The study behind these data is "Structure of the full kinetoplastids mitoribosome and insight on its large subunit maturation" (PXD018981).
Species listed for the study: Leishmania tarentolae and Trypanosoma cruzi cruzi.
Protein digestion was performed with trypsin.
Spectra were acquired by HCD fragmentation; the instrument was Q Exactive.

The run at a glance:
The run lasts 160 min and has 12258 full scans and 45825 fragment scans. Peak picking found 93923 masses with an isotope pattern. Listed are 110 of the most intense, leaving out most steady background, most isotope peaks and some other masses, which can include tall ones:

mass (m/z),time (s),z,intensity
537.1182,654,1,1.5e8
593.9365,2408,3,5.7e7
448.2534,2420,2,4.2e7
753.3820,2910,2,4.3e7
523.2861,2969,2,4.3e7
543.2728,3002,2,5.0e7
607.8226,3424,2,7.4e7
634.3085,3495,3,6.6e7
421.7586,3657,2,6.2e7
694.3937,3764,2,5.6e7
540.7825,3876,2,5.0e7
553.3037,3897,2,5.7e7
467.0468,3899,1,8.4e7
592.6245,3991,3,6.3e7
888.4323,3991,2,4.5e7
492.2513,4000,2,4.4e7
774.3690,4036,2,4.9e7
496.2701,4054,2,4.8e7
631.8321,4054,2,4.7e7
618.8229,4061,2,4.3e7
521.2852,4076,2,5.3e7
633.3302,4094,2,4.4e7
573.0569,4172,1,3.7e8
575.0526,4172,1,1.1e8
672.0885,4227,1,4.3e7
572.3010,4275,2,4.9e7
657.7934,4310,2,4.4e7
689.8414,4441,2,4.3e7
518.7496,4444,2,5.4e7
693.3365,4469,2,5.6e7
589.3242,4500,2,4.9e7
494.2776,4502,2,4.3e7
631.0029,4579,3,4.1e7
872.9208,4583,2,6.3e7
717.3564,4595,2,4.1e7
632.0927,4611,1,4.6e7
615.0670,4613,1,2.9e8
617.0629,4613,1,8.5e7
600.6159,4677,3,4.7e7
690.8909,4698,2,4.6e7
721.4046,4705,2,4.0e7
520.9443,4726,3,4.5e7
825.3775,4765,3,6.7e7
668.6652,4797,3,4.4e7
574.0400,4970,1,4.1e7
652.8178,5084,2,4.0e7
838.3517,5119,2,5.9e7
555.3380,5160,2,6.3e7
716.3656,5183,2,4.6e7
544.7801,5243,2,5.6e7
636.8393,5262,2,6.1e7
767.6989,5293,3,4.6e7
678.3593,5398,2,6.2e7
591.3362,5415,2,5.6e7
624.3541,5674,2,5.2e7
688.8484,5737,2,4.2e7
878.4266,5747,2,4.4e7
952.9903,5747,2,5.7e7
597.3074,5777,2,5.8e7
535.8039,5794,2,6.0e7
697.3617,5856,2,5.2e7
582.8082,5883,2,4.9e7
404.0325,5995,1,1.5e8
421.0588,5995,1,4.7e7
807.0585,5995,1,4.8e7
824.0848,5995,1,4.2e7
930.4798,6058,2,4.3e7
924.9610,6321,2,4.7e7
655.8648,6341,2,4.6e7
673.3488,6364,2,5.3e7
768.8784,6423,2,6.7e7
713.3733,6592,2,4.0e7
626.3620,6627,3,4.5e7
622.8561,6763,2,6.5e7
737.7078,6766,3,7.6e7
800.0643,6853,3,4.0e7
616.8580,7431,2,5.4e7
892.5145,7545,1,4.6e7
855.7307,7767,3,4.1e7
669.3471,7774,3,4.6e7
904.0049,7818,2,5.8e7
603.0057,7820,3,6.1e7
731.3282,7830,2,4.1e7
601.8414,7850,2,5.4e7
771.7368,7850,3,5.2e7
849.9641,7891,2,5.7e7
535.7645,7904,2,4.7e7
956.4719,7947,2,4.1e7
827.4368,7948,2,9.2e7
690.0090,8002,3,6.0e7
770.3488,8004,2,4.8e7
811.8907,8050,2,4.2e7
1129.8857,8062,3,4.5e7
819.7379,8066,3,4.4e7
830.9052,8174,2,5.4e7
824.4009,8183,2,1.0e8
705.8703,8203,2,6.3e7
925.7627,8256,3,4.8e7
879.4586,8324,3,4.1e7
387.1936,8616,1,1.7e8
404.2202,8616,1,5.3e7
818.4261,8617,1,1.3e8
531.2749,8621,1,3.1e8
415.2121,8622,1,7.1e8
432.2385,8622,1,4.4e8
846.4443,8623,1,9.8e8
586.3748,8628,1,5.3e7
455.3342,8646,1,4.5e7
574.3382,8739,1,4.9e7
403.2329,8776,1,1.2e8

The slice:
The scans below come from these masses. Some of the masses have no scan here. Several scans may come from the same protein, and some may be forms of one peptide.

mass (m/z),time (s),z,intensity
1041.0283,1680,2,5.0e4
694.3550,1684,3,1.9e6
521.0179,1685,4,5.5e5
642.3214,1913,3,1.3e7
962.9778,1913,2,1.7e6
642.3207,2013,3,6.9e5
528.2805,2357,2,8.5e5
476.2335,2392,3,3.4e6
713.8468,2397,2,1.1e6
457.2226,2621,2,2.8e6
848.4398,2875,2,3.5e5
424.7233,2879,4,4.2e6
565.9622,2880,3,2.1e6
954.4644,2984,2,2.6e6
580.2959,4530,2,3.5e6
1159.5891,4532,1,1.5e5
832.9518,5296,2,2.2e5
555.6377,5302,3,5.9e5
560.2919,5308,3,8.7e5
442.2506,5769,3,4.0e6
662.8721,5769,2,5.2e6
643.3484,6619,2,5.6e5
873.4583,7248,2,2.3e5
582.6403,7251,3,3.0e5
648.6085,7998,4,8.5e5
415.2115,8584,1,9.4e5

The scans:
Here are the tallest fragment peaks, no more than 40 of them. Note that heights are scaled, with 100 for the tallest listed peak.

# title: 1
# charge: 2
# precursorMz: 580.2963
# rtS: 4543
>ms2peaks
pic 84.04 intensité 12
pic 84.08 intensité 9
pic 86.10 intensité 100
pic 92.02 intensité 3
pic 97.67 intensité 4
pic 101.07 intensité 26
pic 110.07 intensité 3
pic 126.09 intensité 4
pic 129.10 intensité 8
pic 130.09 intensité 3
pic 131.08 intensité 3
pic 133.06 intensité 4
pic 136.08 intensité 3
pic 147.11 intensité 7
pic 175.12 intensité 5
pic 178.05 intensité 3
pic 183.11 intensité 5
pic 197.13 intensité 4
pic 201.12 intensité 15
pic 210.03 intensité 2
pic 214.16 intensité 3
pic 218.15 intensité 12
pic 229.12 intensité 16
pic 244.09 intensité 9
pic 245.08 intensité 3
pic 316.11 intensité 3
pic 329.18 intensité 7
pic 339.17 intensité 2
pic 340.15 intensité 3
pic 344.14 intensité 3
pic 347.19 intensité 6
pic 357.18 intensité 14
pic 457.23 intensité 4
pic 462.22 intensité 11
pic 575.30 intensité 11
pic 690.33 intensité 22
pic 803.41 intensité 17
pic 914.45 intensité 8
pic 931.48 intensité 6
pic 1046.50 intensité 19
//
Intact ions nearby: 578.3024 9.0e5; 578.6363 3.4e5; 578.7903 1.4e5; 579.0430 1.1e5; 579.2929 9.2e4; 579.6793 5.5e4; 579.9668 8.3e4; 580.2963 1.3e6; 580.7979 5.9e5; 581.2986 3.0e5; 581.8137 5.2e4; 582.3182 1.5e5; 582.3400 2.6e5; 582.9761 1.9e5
Assignments: 84.04 is imm(E-H2O), 84.08 is imm(K-NH3), 86.10 is imm(L/I), 101.07 is imm(Q), 129.10 is y1-H2O, 130.09 is y1-NH3, 147.11 is y1, 201.12 is a2, 218.15 is y2, 229.12 is b2, 244.09 is internal DQ, 245.08 is internal DE, 316.11 is internal DEA, 329.18 is a3, 339.17 is b3-H2O, 340.15 is b3-NH3, 344.14 is internal DLD, 347.19 is y3, 357.18 is b3, 457.23 is y8-H2O^2+, 462.22 is y4, 575.30 is y5, 690.33 is y6, 803.41 is y7, 914.45 is y8-NH3, 931.48 is y8, 1046.50 is y9
ID: IDQLDLDEAK
Reliability: high, 99%
Source protein: Ribosomal protein L30 ferredoxin-like fold domain-containing protein (LtaPh_0408300, A0A640K8G1)

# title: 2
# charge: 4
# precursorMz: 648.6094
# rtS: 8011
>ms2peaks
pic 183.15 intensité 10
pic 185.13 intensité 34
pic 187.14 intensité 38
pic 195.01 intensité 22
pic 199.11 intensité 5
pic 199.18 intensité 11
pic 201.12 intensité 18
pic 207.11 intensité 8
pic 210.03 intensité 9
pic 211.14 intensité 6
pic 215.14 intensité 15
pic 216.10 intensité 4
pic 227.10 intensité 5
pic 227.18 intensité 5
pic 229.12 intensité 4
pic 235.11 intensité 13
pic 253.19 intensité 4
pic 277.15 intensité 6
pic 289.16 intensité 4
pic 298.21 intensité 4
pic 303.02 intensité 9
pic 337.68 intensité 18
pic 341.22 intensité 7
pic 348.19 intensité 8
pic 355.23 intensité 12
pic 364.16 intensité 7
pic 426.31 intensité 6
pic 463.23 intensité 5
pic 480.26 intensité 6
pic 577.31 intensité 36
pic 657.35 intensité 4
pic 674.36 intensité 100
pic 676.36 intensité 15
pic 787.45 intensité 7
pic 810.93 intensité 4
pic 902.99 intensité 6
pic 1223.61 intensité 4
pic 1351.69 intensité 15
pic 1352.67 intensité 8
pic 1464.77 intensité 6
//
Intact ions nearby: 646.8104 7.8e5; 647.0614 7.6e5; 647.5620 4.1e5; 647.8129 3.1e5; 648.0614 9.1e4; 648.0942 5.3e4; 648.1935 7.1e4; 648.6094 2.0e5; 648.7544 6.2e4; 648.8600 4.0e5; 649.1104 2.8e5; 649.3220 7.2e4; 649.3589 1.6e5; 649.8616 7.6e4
Assignments: 183.15 is internal IP-CO, 185.13 is b2, 199.11 is internal PT, 199.18 is internal LI-CO, 201.12 is internal DL-CO, 207.11 is internal SF-CO, 211.14 is internal IP, 227.10 is internal PE, 227.18 is internal LI, 229.12 is internal DL, 235.11 is internal SF, 289.16 is y5^2+, 298.21 is b3, 337.68 is y6^2+, 355.23 is b4, 364.16 is internal PEH, 463.23 is y4-NH3, 480.26 is y4, 577.31 is y5, 674.36 is y6, 787.45 is y7, 902.99 is b17^2+
ID: ALIGVPEHVSFRDLAAQIPPTFGR
Reliability: fairly high, 90%
Source protein: Ribosomal protein L30 ferredoxin-like fold domain-containing protein (LtaPh_0408300, A0A640K8G1)

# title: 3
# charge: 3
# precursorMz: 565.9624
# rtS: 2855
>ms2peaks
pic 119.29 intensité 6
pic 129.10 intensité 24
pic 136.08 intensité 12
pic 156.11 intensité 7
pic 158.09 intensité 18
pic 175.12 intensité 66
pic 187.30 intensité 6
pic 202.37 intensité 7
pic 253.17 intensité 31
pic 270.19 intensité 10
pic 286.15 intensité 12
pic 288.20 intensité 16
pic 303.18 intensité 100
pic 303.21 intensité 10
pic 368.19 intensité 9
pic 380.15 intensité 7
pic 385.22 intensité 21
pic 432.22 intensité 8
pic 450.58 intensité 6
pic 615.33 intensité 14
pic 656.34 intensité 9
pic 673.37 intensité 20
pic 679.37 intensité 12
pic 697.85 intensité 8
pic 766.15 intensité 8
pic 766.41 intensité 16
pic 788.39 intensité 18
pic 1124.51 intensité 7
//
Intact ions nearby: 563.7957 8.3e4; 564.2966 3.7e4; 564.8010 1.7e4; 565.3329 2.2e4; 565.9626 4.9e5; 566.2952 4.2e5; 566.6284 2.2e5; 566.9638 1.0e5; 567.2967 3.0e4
Assignments: 158.09 is y1-NH3, 175.12 is y1, 253.17 is b2-NH3, 270.19 is b2, 286.15 is y2-NH3, 303.18 is y2, 368.19 is b3-NH3, 385.22 is b3, 432.22 is y3, 615.33 is b5, 656.34 is y10^2+, 673.37 is y5, 788.39 is y6
ID: LRDVMHRDQIEQR
Reliability: high, 99%
Source protein: Ribosomal protein L30 ferredoxin-like fold domain-containing protein (LtaPh_0408300, A0A640K8G1)

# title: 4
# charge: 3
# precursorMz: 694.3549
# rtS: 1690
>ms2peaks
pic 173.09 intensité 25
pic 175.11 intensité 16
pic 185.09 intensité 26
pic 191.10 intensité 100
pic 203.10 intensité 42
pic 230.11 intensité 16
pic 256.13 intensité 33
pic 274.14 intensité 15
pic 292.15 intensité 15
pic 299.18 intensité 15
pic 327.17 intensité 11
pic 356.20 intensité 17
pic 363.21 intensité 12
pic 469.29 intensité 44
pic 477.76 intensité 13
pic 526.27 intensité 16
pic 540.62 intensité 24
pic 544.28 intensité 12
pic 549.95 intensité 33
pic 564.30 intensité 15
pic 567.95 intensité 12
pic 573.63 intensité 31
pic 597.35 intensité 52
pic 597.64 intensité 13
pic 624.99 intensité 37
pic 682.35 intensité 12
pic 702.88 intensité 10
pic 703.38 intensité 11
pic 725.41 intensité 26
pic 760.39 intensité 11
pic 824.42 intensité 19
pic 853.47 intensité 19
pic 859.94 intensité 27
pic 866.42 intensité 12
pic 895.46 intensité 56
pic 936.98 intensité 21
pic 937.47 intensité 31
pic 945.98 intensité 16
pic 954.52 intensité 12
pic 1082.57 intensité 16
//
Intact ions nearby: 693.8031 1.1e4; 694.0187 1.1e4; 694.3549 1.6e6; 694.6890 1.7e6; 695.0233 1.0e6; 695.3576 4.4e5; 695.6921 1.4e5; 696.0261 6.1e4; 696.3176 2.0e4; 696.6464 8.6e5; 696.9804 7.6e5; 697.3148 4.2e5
Assignments: 173.09 is y2-H2O, 175.11 is internal TT-CO, 185.09 is internal TT-H2O, 191.10 is y2, 203.10 is internal TT, 230.11 is internal QT, 274.14 is y3-H2O, 292.15 is y3, 299.18 is b5^2+, 356.20 is b3, 363.21 is b6^2+, 469.29 is b4, 477.76 is b8^2+, 544.28 is y7-H2O, 597.35 is b5, 702.88 is b12^2+, 703.38 is b12^2+ isotope, 725.41 is b6, 760.39 is b13^2+, 824.42 is b15^2+, 853.47 is b7, 859.94 is b16^2+, 895.46 is b17^2+, 936.98 is b18-H2O^2+, 945.98 is b18^2+, 954.52 is b8, 1082.57 is b9
ID: RQALQQQTQKGHDGAAATTA
Reliability: high, 99%
Source protein: Ribosomal protein L30 ferredoxin-like fold domain-containing protein (LtaPh_0408300, A0A640K8G1)

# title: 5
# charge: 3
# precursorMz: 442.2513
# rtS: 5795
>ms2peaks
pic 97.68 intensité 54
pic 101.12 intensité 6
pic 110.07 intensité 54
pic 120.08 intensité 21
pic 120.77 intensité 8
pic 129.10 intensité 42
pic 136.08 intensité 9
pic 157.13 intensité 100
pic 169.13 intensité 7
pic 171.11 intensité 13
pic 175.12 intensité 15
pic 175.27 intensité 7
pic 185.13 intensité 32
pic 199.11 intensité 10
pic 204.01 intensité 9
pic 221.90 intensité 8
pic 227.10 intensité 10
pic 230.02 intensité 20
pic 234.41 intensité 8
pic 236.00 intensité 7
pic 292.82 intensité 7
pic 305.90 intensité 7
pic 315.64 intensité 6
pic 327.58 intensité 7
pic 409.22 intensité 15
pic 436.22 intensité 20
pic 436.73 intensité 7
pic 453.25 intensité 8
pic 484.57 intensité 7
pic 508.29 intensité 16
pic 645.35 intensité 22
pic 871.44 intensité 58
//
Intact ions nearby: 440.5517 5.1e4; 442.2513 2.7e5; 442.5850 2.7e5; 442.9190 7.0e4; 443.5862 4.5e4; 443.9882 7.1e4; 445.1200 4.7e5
Assignments: 110.07 is imm(H), 120.08 is imm(F), 157.13 is a2, 171.11 is internal IG, 175.12 is y1, 185.13 is b2, 199.11 is internal PE-CO, 227.10 is internal PE, 409.22 is y3, 436.22 is y7^2+, 508.29 is y4, 645.35 is y5, 871.44 is y7
ID: ALIGVPEHVSFR
Reliability: high, 99%
Source protein: Ribosomal protein L30 ferredoxin-like fold domain-containing protein (LtaPh_0408300, A0A640K8G1)

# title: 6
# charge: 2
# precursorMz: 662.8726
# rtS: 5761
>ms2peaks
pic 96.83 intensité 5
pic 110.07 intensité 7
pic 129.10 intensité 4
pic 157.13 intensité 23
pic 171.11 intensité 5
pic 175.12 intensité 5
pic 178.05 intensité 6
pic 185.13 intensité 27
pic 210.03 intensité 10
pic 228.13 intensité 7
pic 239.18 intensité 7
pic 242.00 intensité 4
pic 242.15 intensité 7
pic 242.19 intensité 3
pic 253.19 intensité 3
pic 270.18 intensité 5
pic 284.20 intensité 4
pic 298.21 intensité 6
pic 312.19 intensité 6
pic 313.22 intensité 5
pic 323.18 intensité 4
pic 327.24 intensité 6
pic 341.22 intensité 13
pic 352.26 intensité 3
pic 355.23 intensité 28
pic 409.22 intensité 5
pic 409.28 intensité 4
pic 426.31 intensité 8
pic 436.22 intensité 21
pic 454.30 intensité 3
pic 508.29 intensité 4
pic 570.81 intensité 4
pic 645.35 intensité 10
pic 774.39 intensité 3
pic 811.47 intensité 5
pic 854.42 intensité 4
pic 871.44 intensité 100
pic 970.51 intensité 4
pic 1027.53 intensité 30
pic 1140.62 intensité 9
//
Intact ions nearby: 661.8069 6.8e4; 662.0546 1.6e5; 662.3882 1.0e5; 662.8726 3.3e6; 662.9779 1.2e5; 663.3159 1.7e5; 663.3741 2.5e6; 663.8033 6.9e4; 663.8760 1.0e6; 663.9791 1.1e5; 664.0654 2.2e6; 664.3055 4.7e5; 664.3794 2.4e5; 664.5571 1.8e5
The same neutral mass as scan 5, in a different charge state. The peaks in common include scan 5's b2, y1, y3, y4, y5, y7 and y7^2+.
Assignments: 110.07 is imm(H), 157.13 is a2, 171.11 is internal IG, 175.12 is y1, 185.13 is b2, 270.18 is internal IGV, 284.20 is internal LIG, 298.21 is b3, 327.24 is a4, 355.23 is b4, 409.22 is y3, 426.31 is a5, 436.22 is y7^2+, 454.30 is b5, 508.29 is y4, 570.81 is y10^2+, 645.35 is y5, 774.39 is y6, 854.42 is y7-NH3, 871.44 is y7, 970.51 is y8, 1027.53 is y9, 1140.62 is y10
ID: ALIGVPEHVSFR
Reliability: high, 99%
Source protein: Ribosomal protein L30 ferredoxin-like fold domain-containing protein (LtaPh_0408300, A0A640K8G1)

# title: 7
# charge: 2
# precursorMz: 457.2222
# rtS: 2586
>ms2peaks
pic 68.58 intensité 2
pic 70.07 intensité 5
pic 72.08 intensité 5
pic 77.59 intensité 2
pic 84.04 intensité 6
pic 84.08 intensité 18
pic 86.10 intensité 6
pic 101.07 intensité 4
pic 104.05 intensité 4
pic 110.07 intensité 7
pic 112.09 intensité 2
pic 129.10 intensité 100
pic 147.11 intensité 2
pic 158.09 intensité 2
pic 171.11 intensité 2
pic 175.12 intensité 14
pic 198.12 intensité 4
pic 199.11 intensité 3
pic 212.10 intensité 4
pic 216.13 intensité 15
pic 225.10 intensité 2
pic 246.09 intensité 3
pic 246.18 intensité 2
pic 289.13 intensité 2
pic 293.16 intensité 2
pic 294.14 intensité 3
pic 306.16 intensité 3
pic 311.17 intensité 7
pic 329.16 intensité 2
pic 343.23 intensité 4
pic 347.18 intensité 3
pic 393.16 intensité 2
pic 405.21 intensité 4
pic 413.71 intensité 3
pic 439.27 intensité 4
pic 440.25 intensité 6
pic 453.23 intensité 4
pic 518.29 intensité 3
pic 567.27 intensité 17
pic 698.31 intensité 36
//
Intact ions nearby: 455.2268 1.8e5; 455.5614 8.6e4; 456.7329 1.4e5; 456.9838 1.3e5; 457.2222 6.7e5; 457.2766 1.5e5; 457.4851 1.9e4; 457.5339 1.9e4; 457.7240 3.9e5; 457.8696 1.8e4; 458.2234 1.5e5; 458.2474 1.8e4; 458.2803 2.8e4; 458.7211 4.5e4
Assignments: 84.08 is imm(K-NH3), 104.05 is imm(M), 112.09 is imm(R-NH3), 158.09 is y1-NH3, 175.12 is y1, 198.12 is b2-H2O, 199.11 is b2-NH3, 216.13 is b2, 289.13 is y2-NH3, 306.16 is y2, 329.16 is b3-H2O, 347.18 is b3, 393.16 is internal MNF, 413.71 is y6^2+, 453.23 is y3, 567.27 is y4, 698.31 is y5
ID: SKMNFMR
Reliability: high, 99%
Source protein: Ribosomal protein L30 ferredoxin-like fold domain-containing protein (LtaPh_0408300, A0A640K8G1)

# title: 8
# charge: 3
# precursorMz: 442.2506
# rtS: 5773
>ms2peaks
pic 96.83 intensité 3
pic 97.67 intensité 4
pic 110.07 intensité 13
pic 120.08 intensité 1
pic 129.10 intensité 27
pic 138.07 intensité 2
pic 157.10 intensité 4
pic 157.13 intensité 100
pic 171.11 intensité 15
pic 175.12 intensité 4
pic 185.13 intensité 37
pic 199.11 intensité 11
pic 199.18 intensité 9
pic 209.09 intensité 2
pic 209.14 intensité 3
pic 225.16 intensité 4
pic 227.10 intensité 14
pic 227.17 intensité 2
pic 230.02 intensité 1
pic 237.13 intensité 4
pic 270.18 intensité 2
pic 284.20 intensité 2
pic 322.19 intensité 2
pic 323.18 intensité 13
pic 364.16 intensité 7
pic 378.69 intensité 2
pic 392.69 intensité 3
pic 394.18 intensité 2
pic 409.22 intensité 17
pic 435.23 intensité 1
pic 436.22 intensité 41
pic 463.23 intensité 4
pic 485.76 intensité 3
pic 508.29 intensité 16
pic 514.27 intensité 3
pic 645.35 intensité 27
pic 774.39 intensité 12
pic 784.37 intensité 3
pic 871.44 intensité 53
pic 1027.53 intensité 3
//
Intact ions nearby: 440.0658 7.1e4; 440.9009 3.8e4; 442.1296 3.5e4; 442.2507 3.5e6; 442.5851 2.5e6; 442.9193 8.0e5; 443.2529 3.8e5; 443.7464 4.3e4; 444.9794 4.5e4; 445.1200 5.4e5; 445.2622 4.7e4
Same neutral mass as scan 6, at another charge and at about the same time. Shared peaks include scan 6's y1, y3, y4, y5, y6, y7, y7^2+ and y9.
Assignments: 110.07 is imm(H), 120.08 is imm(F), 129.10 is internal GV-CO, 157.10 is internal GV, 157.13 is a2, 171.11 is internal IG, 175.12 is y1, 185.13 is b2, 199.11 is internal PE-CO, 199.18 is internal LI-CO, 209.09 is internal PE-H2O, 209.14 is internal HV-CO, 227.10 is internal PE, 227.17 is internal LI, 237.13 is internal HV, 270.18 is internal IGV, 284.20 is internal LIG, 322.19 is y2, 323.18 is y5^2+, 364.16 is internal PEH, 378.69 is y6-H2O^2+, 409.22 is y3, 436.22 is y7^2+, 463.23 is internal VPEH, 485.76 is y8^2+, 508.29 is y4, 514.27 is y9^2+, 645.35 is y5, 774.39 is y6, 871.44 is y7, 1027.53 is y9
ID: ALIGVPEHVSFR
Reliability: high, 99%
Source protein: Ribosomal protein L30 ferredoxin-like fold domain-containing protein (LtaPh_0408300, A0A640K8G1)

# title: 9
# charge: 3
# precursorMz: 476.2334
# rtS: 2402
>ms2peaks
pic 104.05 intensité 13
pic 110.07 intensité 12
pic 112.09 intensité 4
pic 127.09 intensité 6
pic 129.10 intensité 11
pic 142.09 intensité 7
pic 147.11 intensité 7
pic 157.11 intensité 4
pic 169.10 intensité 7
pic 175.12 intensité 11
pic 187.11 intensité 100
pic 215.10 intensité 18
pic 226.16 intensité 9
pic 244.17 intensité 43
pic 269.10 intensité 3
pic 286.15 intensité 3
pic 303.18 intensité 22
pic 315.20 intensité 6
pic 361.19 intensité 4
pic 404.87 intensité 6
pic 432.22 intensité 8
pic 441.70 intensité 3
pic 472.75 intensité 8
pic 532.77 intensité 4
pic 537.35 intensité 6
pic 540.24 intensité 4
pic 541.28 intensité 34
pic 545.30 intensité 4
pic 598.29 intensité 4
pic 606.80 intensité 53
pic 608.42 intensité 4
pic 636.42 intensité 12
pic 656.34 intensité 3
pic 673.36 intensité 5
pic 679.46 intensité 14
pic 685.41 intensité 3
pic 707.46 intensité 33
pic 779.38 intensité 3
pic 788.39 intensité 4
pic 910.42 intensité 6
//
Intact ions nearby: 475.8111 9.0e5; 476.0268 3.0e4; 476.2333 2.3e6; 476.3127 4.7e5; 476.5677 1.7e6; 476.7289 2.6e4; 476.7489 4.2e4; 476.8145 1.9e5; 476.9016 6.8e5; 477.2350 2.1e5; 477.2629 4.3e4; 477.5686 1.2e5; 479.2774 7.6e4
Compared with scan 3, this peptide measures about 269.19 Da lighter. Recurring here: that scan's y1, y2, y3, y5, y6 and y10^2+.
Assignments: 104.05 is imm(M), 110.07 is imm(H), 112.09 is imm(R-NH3), 157.11 is y1-H2O, 175.12 is y1, 187.11 is a2, 215.10 is b2, 286.15 is y2-NH3, 303.18 is y2, 361.19 is y8^3+, 404.87 is y9^3+, 432.22 is y3, 441.70 is b7^2+, 472.75 is y7^2+, 532.77 is y8-NH3^2+, 540.24 is internal MHRD, 541.28 is y8^2+, 545.30 is y4, 598.29 is y9-NH3^2+, 606.80 is y9^2+, 656.34 is y10^2+, 673.36 is y5, 788.39 is y6
ID: DVMHRDQIEQR
Reliability: high, 99%
Source protein: Ribosomal protein L30 ferredoxin-like fold domain-containing protein (LtaPh_0408300, A0A640K8G1)
Probably mixed in: RPLAVVAPK/2 at m/z 475.81, with 147.11 is y1, 244.17 is y2, 315.20 is y3, 537.35 is b5, 636.42 is b6, 707.46 is b7

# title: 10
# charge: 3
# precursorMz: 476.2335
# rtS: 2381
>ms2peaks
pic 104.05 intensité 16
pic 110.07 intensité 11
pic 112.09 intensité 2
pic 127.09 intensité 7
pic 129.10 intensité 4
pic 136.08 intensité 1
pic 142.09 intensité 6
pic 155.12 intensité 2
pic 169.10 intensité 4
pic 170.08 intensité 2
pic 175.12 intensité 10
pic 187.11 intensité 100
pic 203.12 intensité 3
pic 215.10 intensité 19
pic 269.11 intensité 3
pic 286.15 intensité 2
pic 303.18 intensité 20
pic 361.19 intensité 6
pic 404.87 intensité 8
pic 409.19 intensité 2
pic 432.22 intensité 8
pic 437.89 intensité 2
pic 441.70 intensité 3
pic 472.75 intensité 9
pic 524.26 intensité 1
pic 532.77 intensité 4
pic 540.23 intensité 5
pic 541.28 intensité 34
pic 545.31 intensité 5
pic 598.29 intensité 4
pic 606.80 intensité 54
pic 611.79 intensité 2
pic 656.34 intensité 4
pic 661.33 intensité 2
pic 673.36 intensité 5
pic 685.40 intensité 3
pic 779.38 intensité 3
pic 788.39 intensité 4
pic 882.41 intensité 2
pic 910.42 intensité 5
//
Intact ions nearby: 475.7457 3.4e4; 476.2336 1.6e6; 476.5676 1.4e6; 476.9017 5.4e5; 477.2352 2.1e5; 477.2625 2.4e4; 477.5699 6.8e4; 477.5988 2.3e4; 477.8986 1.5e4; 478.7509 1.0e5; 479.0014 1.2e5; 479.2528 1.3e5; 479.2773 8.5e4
The same precursor as scan 9 and at about the same time. Shared peaks include scan 9's y5, y6, y7^2+, y8^2+, y8^3+, y9^2+, y9^3+ and y10^2+.
Assignments: 104.05 is imm(M), 110.07 is imm(H), 112.09 is imm(R-NH3), 175.12 is y1, 187.11 is a2, 215.10 is b2, 269.11 is internal MH, 286.15 is y2-NH3, 303.18 is y2, 361.19 is y8^3+, 404.87 is y9^3+, 409.19 is internal HRD, 432.22 is y3, 437.89 is y10^3+, 441.70 is b7^2+, 472.75 is y7^2+, 532.77 is y8-NH3^2+, 540.23 is internal MHRD, 541.28 is y8^2+, 545.31 is y4, 598.29 is y9-NH3^2+, 606.80 is y9^2+, 656.34 is y10^2+, 673.36 is y5, 788.39 is y6
ID: DVMHRDQIEQR
Reliability: high, 99%
Source protein: Ribosomal protein L30 ferredoxin-like fold domain-containing protein (LtaPh_0408300, A0A640K8G1)

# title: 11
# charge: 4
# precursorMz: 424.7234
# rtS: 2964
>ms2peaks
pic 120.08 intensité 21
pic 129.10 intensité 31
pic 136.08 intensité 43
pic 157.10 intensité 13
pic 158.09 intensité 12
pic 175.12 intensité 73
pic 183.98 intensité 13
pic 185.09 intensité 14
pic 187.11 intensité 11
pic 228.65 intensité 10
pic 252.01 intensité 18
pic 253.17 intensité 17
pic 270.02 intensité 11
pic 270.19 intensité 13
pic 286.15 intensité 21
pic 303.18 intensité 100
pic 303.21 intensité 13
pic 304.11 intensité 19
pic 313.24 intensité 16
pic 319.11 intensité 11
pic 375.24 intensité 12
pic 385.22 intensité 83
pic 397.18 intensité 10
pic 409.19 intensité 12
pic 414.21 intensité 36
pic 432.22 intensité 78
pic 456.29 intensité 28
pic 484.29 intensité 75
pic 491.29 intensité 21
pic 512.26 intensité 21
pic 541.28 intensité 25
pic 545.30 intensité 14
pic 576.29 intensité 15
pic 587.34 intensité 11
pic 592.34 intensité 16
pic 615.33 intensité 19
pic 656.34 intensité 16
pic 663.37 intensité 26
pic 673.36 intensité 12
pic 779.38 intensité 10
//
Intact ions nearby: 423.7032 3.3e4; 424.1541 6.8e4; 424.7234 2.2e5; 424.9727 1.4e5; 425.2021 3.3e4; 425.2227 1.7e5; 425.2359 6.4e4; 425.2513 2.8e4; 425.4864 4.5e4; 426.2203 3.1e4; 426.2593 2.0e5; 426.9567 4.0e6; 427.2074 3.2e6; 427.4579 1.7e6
Same neutral mass as scan 3, at another charge, but 2 min later. The peaks in common include scan 3's b2, b3, b5, y1, y2, y3, y5 and y10^2+.
Assignments: 158.09 is y1-NH3, 175.12 is y1, 253.17 is b2-NH3, 270.19 is b2, 286.15 is y2-NH3, 303.18 is y2, 385.22 is b3, 409.19 is internal HRD, 414.21 is y3-H2O, 432.22 is y3, 456.29 is a4, 484.29 is b4, 512.26 is b8^2+, 541.28 is y8^2+, 545.30 is y4, 576.29 is b9^2+, 587.34 is a5, 615.33 is b5, 656.34 is y10^2+, 673.36 is y5
ID: LRDVMHRDQIEQR
Reliability: high, 99%
Source protein: Ribosomal protein L30 ferredoxin-like fold domain-containing protein (LtaPh_0408300, A0A640K8G1)

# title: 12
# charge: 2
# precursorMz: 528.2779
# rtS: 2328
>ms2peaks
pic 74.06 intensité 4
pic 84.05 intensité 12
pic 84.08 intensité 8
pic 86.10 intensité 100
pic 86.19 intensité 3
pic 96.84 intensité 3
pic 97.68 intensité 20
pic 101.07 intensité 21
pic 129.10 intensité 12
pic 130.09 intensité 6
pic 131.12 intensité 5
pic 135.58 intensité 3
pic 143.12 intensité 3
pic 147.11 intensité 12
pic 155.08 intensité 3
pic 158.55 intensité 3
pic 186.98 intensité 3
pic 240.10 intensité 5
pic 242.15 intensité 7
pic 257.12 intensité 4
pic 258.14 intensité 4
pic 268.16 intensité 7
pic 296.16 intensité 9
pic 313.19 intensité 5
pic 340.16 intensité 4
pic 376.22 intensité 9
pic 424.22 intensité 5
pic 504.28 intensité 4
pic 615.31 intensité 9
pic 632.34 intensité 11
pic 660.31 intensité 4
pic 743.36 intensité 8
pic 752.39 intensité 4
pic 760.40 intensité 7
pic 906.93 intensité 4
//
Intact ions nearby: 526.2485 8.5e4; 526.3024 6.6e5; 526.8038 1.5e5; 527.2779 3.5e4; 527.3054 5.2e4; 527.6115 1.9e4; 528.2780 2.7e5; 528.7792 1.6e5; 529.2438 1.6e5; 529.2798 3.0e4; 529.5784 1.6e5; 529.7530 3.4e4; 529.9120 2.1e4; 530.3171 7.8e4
Assignments: 74.06 is imm(T), 84.05 is a1, 84.08 is imm(K-NH3), 86.10 is imm(L/I), 101.07 is imm(Q), 129.10 is y1-H2O, 130.09 is y1-NH3, 147.11 is y1, 155.08 is a2, 242.15 is internal LQ, 257.12 is internal QQ, 258.14 is y2-NH3, 268.16 is a3, 296.16 is b3, 313.19 is internal ALQ, 376.22 is y3, 424.22 is b4, 504.28 is y4, 615.31 is y5-NH3, 632.34 is y5, 743.36 is y6-NH3, 760.40 is y6
ID: [Gln->pyro-Glu]-QALQQQTQK
Reliability: high, 99%
Source protein: Ribosomal protein L30 ferredoxin-like fold domain-containing protein (LtaPh_0408300, A0A640K8G1)

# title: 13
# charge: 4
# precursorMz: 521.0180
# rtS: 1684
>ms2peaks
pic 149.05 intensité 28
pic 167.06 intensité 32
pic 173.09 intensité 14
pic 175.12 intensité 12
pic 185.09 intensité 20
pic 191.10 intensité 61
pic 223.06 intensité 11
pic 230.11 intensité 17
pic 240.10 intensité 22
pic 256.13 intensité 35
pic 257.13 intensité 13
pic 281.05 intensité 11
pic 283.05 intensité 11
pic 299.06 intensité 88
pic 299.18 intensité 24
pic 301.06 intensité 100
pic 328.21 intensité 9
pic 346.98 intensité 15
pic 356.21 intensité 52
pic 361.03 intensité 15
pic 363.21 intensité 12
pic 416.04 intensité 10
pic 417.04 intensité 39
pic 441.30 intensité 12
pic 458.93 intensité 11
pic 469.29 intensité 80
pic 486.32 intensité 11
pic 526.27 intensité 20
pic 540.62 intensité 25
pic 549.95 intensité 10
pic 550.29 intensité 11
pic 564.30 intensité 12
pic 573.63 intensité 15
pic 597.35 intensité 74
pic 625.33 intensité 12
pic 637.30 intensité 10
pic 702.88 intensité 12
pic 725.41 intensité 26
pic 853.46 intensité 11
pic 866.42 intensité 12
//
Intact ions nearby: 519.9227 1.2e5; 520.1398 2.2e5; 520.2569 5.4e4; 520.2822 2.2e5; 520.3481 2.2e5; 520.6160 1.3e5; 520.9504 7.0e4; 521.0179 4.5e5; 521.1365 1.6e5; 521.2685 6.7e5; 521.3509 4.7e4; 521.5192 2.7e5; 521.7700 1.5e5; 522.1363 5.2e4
Same neutral mass as scan 4, in a different charge state and at about the same time. The peaks in common include scan 4's b4, b5, b5^2+, b6, b6^2+, b7, b12^2+ and y2.
Assignments: 173.09 is y2-H2O, 191.10 is y2, 230.11 is internal QT, 257.13 is internal QQ, 299.18 is b5^2+, 328.21 is a3, 356.21 is b3, 363.21 is b6^2+, 441.30 is a4, 469.29 is b4, 526.27 is b14^3+, 549.95 is b15^3+, 550.29 is b15^3+ isotope, 573.63 is b16^3+, 597.35 is b5, 702.88 is b12^2+, 725.41 is b6, 853.46 is b7
ID: RQALQQQTQKGHDGAAATTA
Reliability: high, 99%
Source protein: Ribosomal protein L30 ferredoxin-like fold domain-containing protein (LtaPh_0408300, A0A640K8G1)

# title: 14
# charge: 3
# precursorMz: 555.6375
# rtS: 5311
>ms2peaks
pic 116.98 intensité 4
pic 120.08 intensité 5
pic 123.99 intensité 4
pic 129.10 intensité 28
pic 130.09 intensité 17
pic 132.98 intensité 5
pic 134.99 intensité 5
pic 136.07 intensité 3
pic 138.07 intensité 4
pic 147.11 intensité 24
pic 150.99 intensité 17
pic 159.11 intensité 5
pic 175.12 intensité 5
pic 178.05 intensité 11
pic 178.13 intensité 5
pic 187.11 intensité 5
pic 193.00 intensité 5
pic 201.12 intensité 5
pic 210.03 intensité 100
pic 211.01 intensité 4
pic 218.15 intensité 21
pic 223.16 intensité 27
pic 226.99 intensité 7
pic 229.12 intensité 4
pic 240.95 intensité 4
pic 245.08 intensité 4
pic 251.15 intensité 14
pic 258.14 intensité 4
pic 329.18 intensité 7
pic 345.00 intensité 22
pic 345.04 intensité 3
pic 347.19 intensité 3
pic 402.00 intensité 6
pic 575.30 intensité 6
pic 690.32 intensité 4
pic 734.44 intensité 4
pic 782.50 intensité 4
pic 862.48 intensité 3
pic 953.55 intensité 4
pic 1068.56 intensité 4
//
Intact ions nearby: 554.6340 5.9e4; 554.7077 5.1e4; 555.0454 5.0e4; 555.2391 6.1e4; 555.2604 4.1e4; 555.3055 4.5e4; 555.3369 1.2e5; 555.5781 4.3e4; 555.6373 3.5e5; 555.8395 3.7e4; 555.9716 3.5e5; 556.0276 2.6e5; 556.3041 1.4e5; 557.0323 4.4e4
Relative to scan 1, the neutral mass is about 505.31 Da heavier. The peaks in common include that scan's y1, y2, y3, y5 and y6. Moved by the same mass: scan 1's b2 to 734.44 (b6 here), b3 to 862.48 (b7 here).
Assignments: 129.10 is y1-H2O, 130.09 is y1-NH3, 147.11 is y1, 201.12 is y2-NH3, 218.15 is y2, 223.16 is a2, 251.15 is b2, 329.18 is y3-H2O, 347.19 is y3, 575.30 is y5, 690.32 is y6, 734.44 is b6, 862.48 is b7
ID: HIVRIDQLDLDEAK
Reliability: high, 99%
Source protein: Ribosomal protein L30 ferredoxin-like fold domain-containing protein (LtaPh_0408300, A0A640K8G1)

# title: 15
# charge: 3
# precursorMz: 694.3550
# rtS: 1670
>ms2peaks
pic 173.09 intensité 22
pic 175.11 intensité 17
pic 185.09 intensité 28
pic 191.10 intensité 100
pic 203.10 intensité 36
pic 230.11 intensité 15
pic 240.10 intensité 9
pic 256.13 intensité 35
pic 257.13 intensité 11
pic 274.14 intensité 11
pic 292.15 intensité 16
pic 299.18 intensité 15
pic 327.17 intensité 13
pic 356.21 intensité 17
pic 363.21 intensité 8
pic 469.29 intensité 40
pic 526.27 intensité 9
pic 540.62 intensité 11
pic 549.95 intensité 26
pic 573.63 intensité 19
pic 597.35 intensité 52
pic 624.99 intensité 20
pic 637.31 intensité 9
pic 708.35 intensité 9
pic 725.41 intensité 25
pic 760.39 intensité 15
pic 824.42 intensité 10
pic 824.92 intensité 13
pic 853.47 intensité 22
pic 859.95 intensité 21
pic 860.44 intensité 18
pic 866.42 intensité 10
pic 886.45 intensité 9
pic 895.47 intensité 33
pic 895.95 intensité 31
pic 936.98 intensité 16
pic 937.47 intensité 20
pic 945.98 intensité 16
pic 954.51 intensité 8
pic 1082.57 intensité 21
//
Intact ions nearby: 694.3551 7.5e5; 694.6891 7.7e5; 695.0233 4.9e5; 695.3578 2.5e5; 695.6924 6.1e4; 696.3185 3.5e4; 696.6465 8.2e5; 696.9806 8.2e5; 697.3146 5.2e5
The same neutral mass as scan 13, at another charge and at about the same time. The peaks in common include that scan's b3, b4, b5, b5^2+, b6, b6^2+, b7 and y2.
Assignments: 173.09 is y2-H2O, 175.11 is internal TT-CO, 185.09 is internal TT-H2O, 191.10 is y2, 203.10 is internal TT, 230.11 is internal QT, 257.13 is internal QQ, 274.14 is y3-H2O, 292.15 is y3, 299.18 is b5^2+, 356.21 is b3, 363.21 is b6^2+, 469.29 is b4, 597.35 is b5, 725.41 is b6, 760.39 is b13^2+, 824.42 is b15^2+, 824.92 is b15^2+ isotope, 853.47 is b7, 859.95 is b16^2+, 886.45 is b17-H2O^2+, 895.47 is b17^2+, 936.98 is b18-H2O^2+, 937.47 is b8-NH3, 945.98 is b18^2+, 954.51 is b8, 1082.57 is b9
ID: RQALQQQTQKGHDGAAATTA
Reliability: high, 99%
Source protein: Ribosomal protein L30 ferredoxin-like fold domain-containing protein (LtaPh_0408300, A0A640K8G1)

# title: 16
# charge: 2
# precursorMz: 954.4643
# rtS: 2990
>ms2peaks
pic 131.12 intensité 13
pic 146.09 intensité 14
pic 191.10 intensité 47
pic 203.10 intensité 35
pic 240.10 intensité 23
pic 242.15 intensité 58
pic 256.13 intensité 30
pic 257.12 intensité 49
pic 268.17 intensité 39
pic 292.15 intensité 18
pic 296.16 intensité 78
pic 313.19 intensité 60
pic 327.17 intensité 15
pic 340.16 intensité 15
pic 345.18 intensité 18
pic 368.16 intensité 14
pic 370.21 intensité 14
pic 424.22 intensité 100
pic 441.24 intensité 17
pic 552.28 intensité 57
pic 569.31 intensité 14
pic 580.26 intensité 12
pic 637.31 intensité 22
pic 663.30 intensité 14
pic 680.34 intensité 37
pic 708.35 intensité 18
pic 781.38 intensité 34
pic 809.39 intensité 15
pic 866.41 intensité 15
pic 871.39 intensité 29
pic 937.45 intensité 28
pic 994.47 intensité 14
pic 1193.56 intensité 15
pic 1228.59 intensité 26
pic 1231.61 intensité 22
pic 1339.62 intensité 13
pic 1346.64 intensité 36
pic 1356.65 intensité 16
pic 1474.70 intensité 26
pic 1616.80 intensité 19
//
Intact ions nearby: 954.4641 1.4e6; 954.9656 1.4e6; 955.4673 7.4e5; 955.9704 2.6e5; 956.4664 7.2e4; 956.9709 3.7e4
Against scan 12, the neutral mass is about 852.37 Da heavier. Recurring here: that scan's b3 and b4. Shifted by that mass: scan 12's y3 to 1228.59 (y13 here), y4 to 1356.65 (y14 here).
Assignments: 191.10 is y2, 203.10 is internal TT, 242.15 is internal LQ, 257.12 is internal QQ, 268.17 is a3, 292.15 is y3, 296.16 is b3, 313.19 is internal ALQ, 345.18 is y4-H2O, 370.21 is internal LQQ, 424.22 is b4, 441.24 is internal ALQQ, 552.28 is b5, 663.30 is b6-NH3, 680.34 is b6, 781.38 is b7, 871.39 is y10, 1228.59 is y13, 1231.61 is b11, 1339.62 is y14-NH3, 1346.64 is b12, 1356.65 is y14, 1474.70 is b14, 1616.80 is b16
ID: [Gln->pyro-Glu]-QALQQQTQKGHDGAAATTA
Reliability: high, 99%
Source protein: Ribosomal protein L30 ferredoxin-like fold domain-containing protein (LtaPh_0408300, A0A640K8G1)

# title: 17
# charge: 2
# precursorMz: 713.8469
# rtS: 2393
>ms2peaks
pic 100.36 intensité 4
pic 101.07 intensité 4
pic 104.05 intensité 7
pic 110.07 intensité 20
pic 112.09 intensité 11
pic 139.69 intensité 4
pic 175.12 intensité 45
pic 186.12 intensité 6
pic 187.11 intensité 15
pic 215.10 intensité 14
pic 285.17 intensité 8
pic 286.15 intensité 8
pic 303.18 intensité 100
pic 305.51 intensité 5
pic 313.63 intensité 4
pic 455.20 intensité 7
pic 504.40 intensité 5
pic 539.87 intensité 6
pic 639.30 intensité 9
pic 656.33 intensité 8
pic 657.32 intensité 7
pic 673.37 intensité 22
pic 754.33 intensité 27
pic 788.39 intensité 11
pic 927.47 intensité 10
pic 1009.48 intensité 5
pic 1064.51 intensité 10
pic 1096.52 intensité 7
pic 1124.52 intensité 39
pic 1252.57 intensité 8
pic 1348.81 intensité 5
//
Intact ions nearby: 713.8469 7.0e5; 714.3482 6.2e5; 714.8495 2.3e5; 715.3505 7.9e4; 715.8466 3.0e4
Same neutral mass as scan 10, at another charge and at about the same time. Shared peaks include scan 10's b2, y1, y2, y5, y6 and y10^2+.
Assignments: 101.07 is imm(Q), 104.05 is imm(M), 110.07 is imm(H), 112.09 is imm(R-NH3), 175.12 is y1, 187.11 is a2, 215.10 is b2, 285.17 is y2-H2O, 286.15 is y2-NH3, 303.18 is y2, 639.30 is b5, 656.33 is y10^2+, 673.37 is y5, 754.33 is b6, 788.39 is y6, 927.47 is y7-NH3, 1064.51 is y8-NH3, 1096.52 is a9, 1124.52 is b9, 1252.57 is b10
ID: DVMHRDQIEQR
Reliability: high, 99%
Source protein: Ribosomal protein L30 ferredoxin-like fold domain-containing protein (LtaPh_0408300, A0A640K8G1)

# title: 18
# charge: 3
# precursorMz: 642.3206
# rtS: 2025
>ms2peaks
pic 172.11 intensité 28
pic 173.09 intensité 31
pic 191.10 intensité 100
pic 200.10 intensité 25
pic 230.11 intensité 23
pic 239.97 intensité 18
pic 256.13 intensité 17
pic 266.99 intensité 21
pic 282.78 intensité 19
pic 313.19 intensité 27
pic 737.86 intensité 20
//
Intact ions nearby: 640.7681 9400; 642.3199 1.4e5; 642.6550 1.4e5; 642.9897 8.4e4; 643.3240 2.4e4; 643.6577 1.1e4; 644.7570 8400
Relative to scan 4, the neutral mass is about 156.10 Da lighter. Recurring here: that scan's y2. Moved by the same mass: scan 4's b3 to 200.10 (b2 here), b4 to 313.19 (b3 here).
Assignments: 172.11 is a2, 173.09 is y2-H2O, 191.10 is y2, 200.10 is b2, 230.11 is internal QT, 313.19 is b3, 737.86 is b14-NH3^2+
ID: QALQQQTQKGHDGAAATTA
Reliability: low, 60%
Source protein: Ribosomal protein L30 ferredoxin-like fold domain-containing protein (LtaPh_0408300, A0A640K8G1), if the peptide is right

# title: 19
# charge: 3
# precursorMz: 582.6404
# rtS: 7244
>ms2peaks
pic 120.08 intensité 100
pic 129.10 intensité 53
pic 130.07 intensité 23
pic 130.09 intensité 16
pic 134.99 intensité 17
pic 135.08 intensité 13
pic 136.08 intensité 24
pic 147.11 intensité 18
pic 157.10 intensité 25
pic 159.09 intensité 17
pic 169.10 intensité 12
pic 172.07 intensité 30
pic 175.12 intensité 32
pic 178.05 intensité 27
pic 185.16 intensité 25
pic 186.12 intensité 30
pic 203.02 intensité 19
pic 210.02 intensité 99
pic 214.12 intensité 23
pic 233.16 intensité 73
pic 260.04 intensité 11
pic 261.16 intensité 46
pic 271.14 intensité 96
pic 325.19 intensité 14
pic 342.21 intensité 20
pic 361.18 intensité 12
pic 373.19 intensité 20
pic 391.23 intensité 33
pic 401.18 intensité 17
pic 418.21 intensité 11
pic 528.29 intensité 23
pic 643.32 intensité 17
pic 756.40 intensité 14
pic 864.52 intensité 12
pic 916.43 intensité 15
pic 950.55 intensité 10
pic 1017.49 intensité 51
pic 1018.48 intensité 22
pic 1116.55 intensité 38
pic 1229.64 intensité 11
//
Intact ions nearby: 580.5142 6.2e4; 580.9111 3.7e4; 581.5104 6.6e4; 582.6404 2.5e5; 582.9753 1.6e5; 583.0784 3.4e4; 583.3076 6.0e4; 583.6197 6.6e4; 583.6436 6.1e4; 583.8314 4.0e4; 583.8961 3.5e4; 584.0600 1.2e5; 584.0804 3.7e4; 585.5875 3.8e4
Assignments: 120.08 is imm(F), 129.10 is a2, 130.09 is y1-NH3, 147.11 is y1, 157.10 is b2, 172.07 is internal GN, 186.12 is internal NV-CO, 214.12 is internal NV, 233.16 is internal FI-CO, 261.16 is internal FI, 271.14 is b3, 361.18 is internal NVF, 391.23 is y3, 418.21 is internal GNVF, 528.29 is y4, 643.32 is y5, 756.40 is y6, 916.43 is y7, 1017.49 is y8, 1116.55 is y9, 1229.64 is y10
ID: VGNVFIVTC[Carbamidomethyl]IDHPFK
Reliability: high, 98%
Source protein: Ribosomal protein L30 ferredoxin-like fold domain-containing protein (LtaPh_0408300, A0A640K8G1)

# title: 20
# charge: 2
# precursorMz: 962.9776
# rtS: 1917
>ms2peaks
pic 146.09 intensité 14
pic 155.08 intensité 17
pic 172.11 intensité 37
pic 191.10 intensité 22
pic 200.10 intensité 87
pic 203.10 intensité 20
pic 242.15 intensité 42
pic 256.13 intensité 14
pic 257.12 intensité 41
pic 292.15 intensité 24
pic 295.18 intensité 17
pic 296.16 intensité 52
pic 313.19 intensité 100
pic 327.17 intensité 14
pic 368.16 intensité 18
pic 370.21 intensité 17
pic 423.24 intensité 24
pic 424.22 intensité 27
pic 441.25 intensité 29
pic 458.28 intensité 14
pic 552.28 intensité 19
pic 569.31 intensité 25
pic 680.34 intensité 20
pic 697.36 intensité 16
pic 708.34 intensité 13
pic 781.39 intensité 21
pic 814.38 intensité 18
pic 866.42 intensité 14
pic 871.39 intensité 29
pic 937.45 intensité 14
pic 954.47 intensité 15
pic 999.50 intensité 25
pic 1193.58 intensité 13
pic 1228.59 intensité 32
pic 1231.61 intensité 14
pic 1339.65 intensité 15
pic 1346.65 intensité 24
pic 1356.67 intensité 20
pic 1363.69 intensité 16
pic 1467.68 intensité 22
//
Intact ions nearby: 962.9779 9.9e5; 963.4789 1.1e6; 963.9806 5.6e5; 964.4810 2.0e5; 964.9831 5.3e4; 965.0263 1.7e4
Relative to scan 16, this peptide measures about 17.03 Da heavier. Shared peaks include that scan's y2, y3, y10, y13 and y14. Moved by the same mass: that scan's b3 to 313.19, b4 to 441.25, b5 to 569.31, b6 to 697.36, b12 to 1363.69.
Assignments: 172.11 is a2, 191.10 is y2, 200.10 is b2, 203.10 is internal TT, 242.15 is internal LQ, 257.12 is internal QQ, 292.15 is y3, 295.18 is b3-H2O, 296.16 is b3-NH3, 313.19 is b3, 370.21 is internal LQQ, 423.24 is b4-H2O, 424.22 is b4-NH3, 441.25 is b4, 552.28 is b5-NH3, 569.31 is b5, 680.34 is b6-NH3, 697.36 is b6, 781.39 is b7-NH3, 814.38 is y9, 871.39 is y10, 954.47 is precursor-NH3^2+, 999.50 is y11, 1228.59 is y13, 1231.61 is b11-NH3, 1346.65 is b12-NH3, 1356.67 is y14, 1363.69 is b12, 1467.68 is y15-NH3
ID: QALQQQTQKGHDGAAATTA
Reliability: high, 99%
Source protein: Ribosomal protein L30 ferredoxin-like fold domain-containing protein (LtaPh_0408300, A0A640K8G1)

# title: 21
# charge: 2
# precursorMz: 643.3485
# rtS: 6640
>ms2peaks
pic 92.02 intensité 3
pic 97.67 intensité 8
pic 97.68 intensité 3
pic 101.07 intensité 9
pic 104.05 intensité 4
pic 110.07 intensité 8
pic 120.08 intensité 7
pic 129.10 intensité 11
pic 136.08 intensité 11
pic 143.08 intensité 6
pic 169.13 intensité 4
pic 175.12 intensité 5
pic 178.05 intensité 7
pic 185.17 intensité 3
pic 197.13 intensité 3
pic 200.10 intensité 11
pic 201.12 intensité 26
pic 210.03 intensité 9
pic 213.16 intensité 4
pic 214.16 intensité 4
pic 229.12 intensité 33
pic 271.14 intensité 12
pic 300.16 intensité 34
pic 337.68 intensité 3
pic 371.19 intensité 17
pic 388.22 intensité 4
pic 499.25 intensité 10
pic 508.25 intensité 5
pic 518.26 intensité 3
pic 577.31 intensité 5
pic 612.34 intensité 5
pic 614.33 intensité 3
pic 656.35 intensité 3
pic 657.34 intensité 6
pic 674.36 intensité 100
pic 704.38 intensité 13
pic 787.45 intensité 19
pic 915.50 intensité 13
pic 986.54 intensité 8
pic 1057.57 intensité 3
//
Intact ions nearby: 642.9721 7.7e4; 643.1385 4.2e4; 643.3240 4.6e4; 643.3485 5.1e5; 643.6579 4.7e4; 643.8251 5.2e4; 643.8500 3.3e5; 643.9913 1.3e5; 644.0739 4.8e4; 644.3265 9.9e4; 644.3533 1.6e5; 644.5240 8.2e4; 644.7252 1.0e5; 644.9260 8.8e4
Compared with scan 2, the neutral mass is about 1305.73 Da lighter. Shared peaks include that scan's y5, y6, y6^2+ and y7.
Assignments: 101.07 is imm(Q), 120.08 is imm(F), 143.08 is internal AA, 175.12 is y1, 200.10 is internal AQ, 201.12 is a2, 229.12 is b2, 271.14 is internal AAQ, 300.16 is b3, 337.68 is y6^2+, 371.19 is b4, 499.25 is b5, 577.31 is y5, 612.34 is b6, 656.35 is y6-H2O, 657.34 is y6-NH3, 674.36 is y6, 787.45 is y7, 915.50 is y8, 986.54 is y9, 1057.57 is y10
ID: DLAAQIPPTFGR
Reliability: high, 99%
Source protein: Ribosomal protein L30 ferredoxin-like fold domain-containing protein (LtaPh_0408300, A0A640K8G1)

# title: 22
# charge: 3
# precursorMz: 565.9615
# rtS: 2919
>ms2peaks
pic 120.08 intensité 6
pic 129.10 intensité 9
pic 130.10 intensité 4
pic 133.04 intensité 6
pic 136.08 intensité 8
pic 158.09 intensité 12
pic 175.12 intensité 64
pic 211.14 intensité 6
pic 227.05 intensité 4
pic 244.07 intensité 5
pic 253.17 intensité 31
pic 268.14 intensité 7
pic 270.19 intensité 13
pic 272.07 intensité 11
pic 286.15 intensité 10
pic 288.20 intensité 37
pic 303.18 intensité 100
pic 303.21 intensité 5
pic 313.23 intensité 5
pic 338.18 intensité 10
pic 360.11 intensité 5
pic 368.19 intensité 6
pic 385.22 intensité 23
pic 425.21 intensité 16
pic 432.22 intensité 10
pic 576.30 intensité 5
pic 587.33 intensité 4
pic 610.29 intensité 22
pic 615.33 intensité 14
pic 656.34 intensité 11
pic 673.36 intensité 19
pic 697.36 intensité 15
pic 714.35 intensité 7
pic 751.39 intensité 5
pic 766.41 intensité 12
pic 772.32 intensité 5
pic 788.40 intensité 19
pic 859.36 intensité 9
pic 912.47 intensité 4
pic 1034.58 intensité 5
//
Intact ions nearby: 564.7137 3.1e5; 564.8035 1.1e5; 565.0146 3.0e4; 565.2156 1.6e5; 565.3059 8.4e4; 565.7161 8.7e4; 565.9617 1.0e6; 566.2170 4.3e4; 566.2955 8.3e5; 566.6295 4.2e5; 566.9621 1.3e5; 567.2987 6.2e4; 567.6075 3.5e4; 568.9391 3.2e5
The same neutral mass as scan 11, in a different charge state. The peaks in common include scan 11's b2, b3, b5, y1, y2, y3, y5 and y10^2+.
Assignments: 158.09 is y1-NH3, 175.12 is y1, 253.17 is b2-NH3, 270.19 is b2, 286.15 is y2-NH3, 303.18 is y2, 368.19 is b3-NH3, 385.22 is b3, 432.22 is y3, 587.33 is a5, 615.33 is b5, 656.34 is y10^2+, 673.36 is y5, 697.36 is b11^2+, 788.40 is y6
ID: LRDVMHRDQIEQR
Reliability: high, 99%
Source protein: Ribosomal protein L30 ferredoxin-like fold domain-containing protein (LtaPh_0408300, A0A640K8G1)

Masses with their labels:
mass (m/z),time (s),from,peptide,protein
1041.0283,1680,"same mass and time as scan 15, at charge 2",RQALQQQTQKGHDGAAATTA,Ribosomal protein L30 ferredoxin-like fold domain-containing protein (A0A640K8G1)
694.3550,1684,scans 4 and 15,RQALQQQTQKGHDGAAATTA,Ribosomal protein L30 ferredoxin-like fold domain-containing protein (A0A640K8G1)
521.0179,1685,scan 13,RQALQQQTQKGHDGAAATTA,Ribosomal protein L30 ferredoxin-like fold domain-containing protein (A0A640K8G1)
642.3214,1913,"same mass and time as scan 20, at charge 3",QALQQQTQKGHDGAAATTA,Ribosomal protein L30 ferredoxin-like fold domain-containing protein (A0A640K8G1)
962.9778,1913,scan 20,QALQQQTQKGHDGAAATTA,Ribosomal protein L30 ferredoxin-like fold domain-containing protein (A0A640K8G1)
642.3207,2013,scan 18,QALQQQTQKGHDGAAATTA (uncertain),"Ribosomal protein L30 ferredoxin-like fold domain-containing protein (A0A640K8G1), if the peptide is right"
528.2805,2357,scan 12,[Gln->pyro-Glu]-QALQQQTQK,Ribosomal protein L30 ferredoxin-like fold domain-containing protein (A0A640K8G1)
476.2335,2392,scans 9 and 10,DVMHRDQIEQR,Ribosomal protein L30 ferredoxin-like fold domain-containing protein (A0A640K8G1)
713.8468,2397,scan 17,DVMHRDQIEQR,Ribosomal protein L30 ferredoxin-like fold domain-containing protein (A0A640K8G1)
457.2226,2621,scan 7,SKMNFMR,Ribosomal protein L30 ferredoxin-like fold domain-containing protein (A0A640K8G1)
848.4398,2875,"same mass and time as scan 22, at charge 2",LRDVMHRDQIEQR,Ribosomal protein L30 ferredoxin-like fold domain-containing protein (A0A640K8G1)
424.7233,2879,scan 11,LRDVMHRDQIEQR,Ribosomal protein L30 ferredoxin-like fold domain-containing protein (A0A640K8G1)
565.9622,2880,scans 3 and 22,LRDVMHRDQIEQR,Ribosomal protein L30 ferredoxin-like fold domain-containing protein (A0A640K8G1)
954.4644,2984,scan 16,[Gln->pyro-Glu]-QALQQQTQKGHDGAAATTA,Ribosomal protein L30 ferredoxin-like fold domain-containing protein (A0A640K8G1)
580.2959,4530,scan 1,IDQLDLDEAK,Ribosomal protein L30 ferredoxin-like fold domain-containing protein (A0A640K8G1)
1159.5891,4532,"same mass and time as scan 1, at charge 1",IDQLDLDEAK,Ribosomal protein L30 ferredoxin-like fold domain-containing protein (A0A640K8G1)
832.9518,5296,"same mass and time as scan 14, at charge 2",HIVRIDQLDLDEAK,Ribosomal protein L30 ferredoxin-like fold domain-containing protein (A0A640K8G1)
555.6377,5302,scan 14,HIVRIDQLDLDEAK,Ribosomal protein L30 ferredoxin-like fold domain-containing protein (A0A640K8G1)
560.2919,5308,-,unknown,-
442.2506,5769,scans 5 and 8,ALIGVPEHVSFR,Ribosomal protein L30 ferredoxin-like fold domain-containing protein (A0A640K8G1)
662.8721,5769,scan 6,ALIGVPEHVSFR,Ribosomal protein L30 ferredoxin-like fold domain-containing protein (A0A640K8G1)
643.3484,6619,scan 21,DLAAQIPPTFGR,Ribosomal protein L30 ferredoxin-like fold domain-containing protein (A0A640K8G1)
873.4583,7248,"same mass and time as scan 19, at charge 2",VGNVFIVTC[Carbamidomethyl]IDHPFK,Ribosomal protein L30 ferredoxin-like fold domain-containing protein (A0A640K8G1)
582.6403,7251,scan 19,VGNVFIVTC[Carbamidomethyl]IDHPFK,Ribosomal protein L30 ferredoxin-like fold domain-containing protein (A0A640K8G1)
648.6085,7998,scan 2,ALIGVPEHVSFRDLAAQIPPTFGR,Ribosomal protein L30 ferredoxin-like fold domain-containing protein (A0A640K8G1)
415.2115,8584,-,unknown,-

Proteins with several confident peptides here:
- Scans 1, 2, 3, 4, 5, 6, 7, 8, 9, 10, 11, 12, 13, 14, 15, 16, 17, 19, 20, 21 and 22: 12 peptides of Ribosomal protein L30 ferredoxin-like fold domain-containing protein (LtaPh_0408300, A0A640K8G1). These scans cover residues 142-156, 194-231, 242-248, 254-266 and 272-291 of its 291 residues. Scan 18 may belong here too.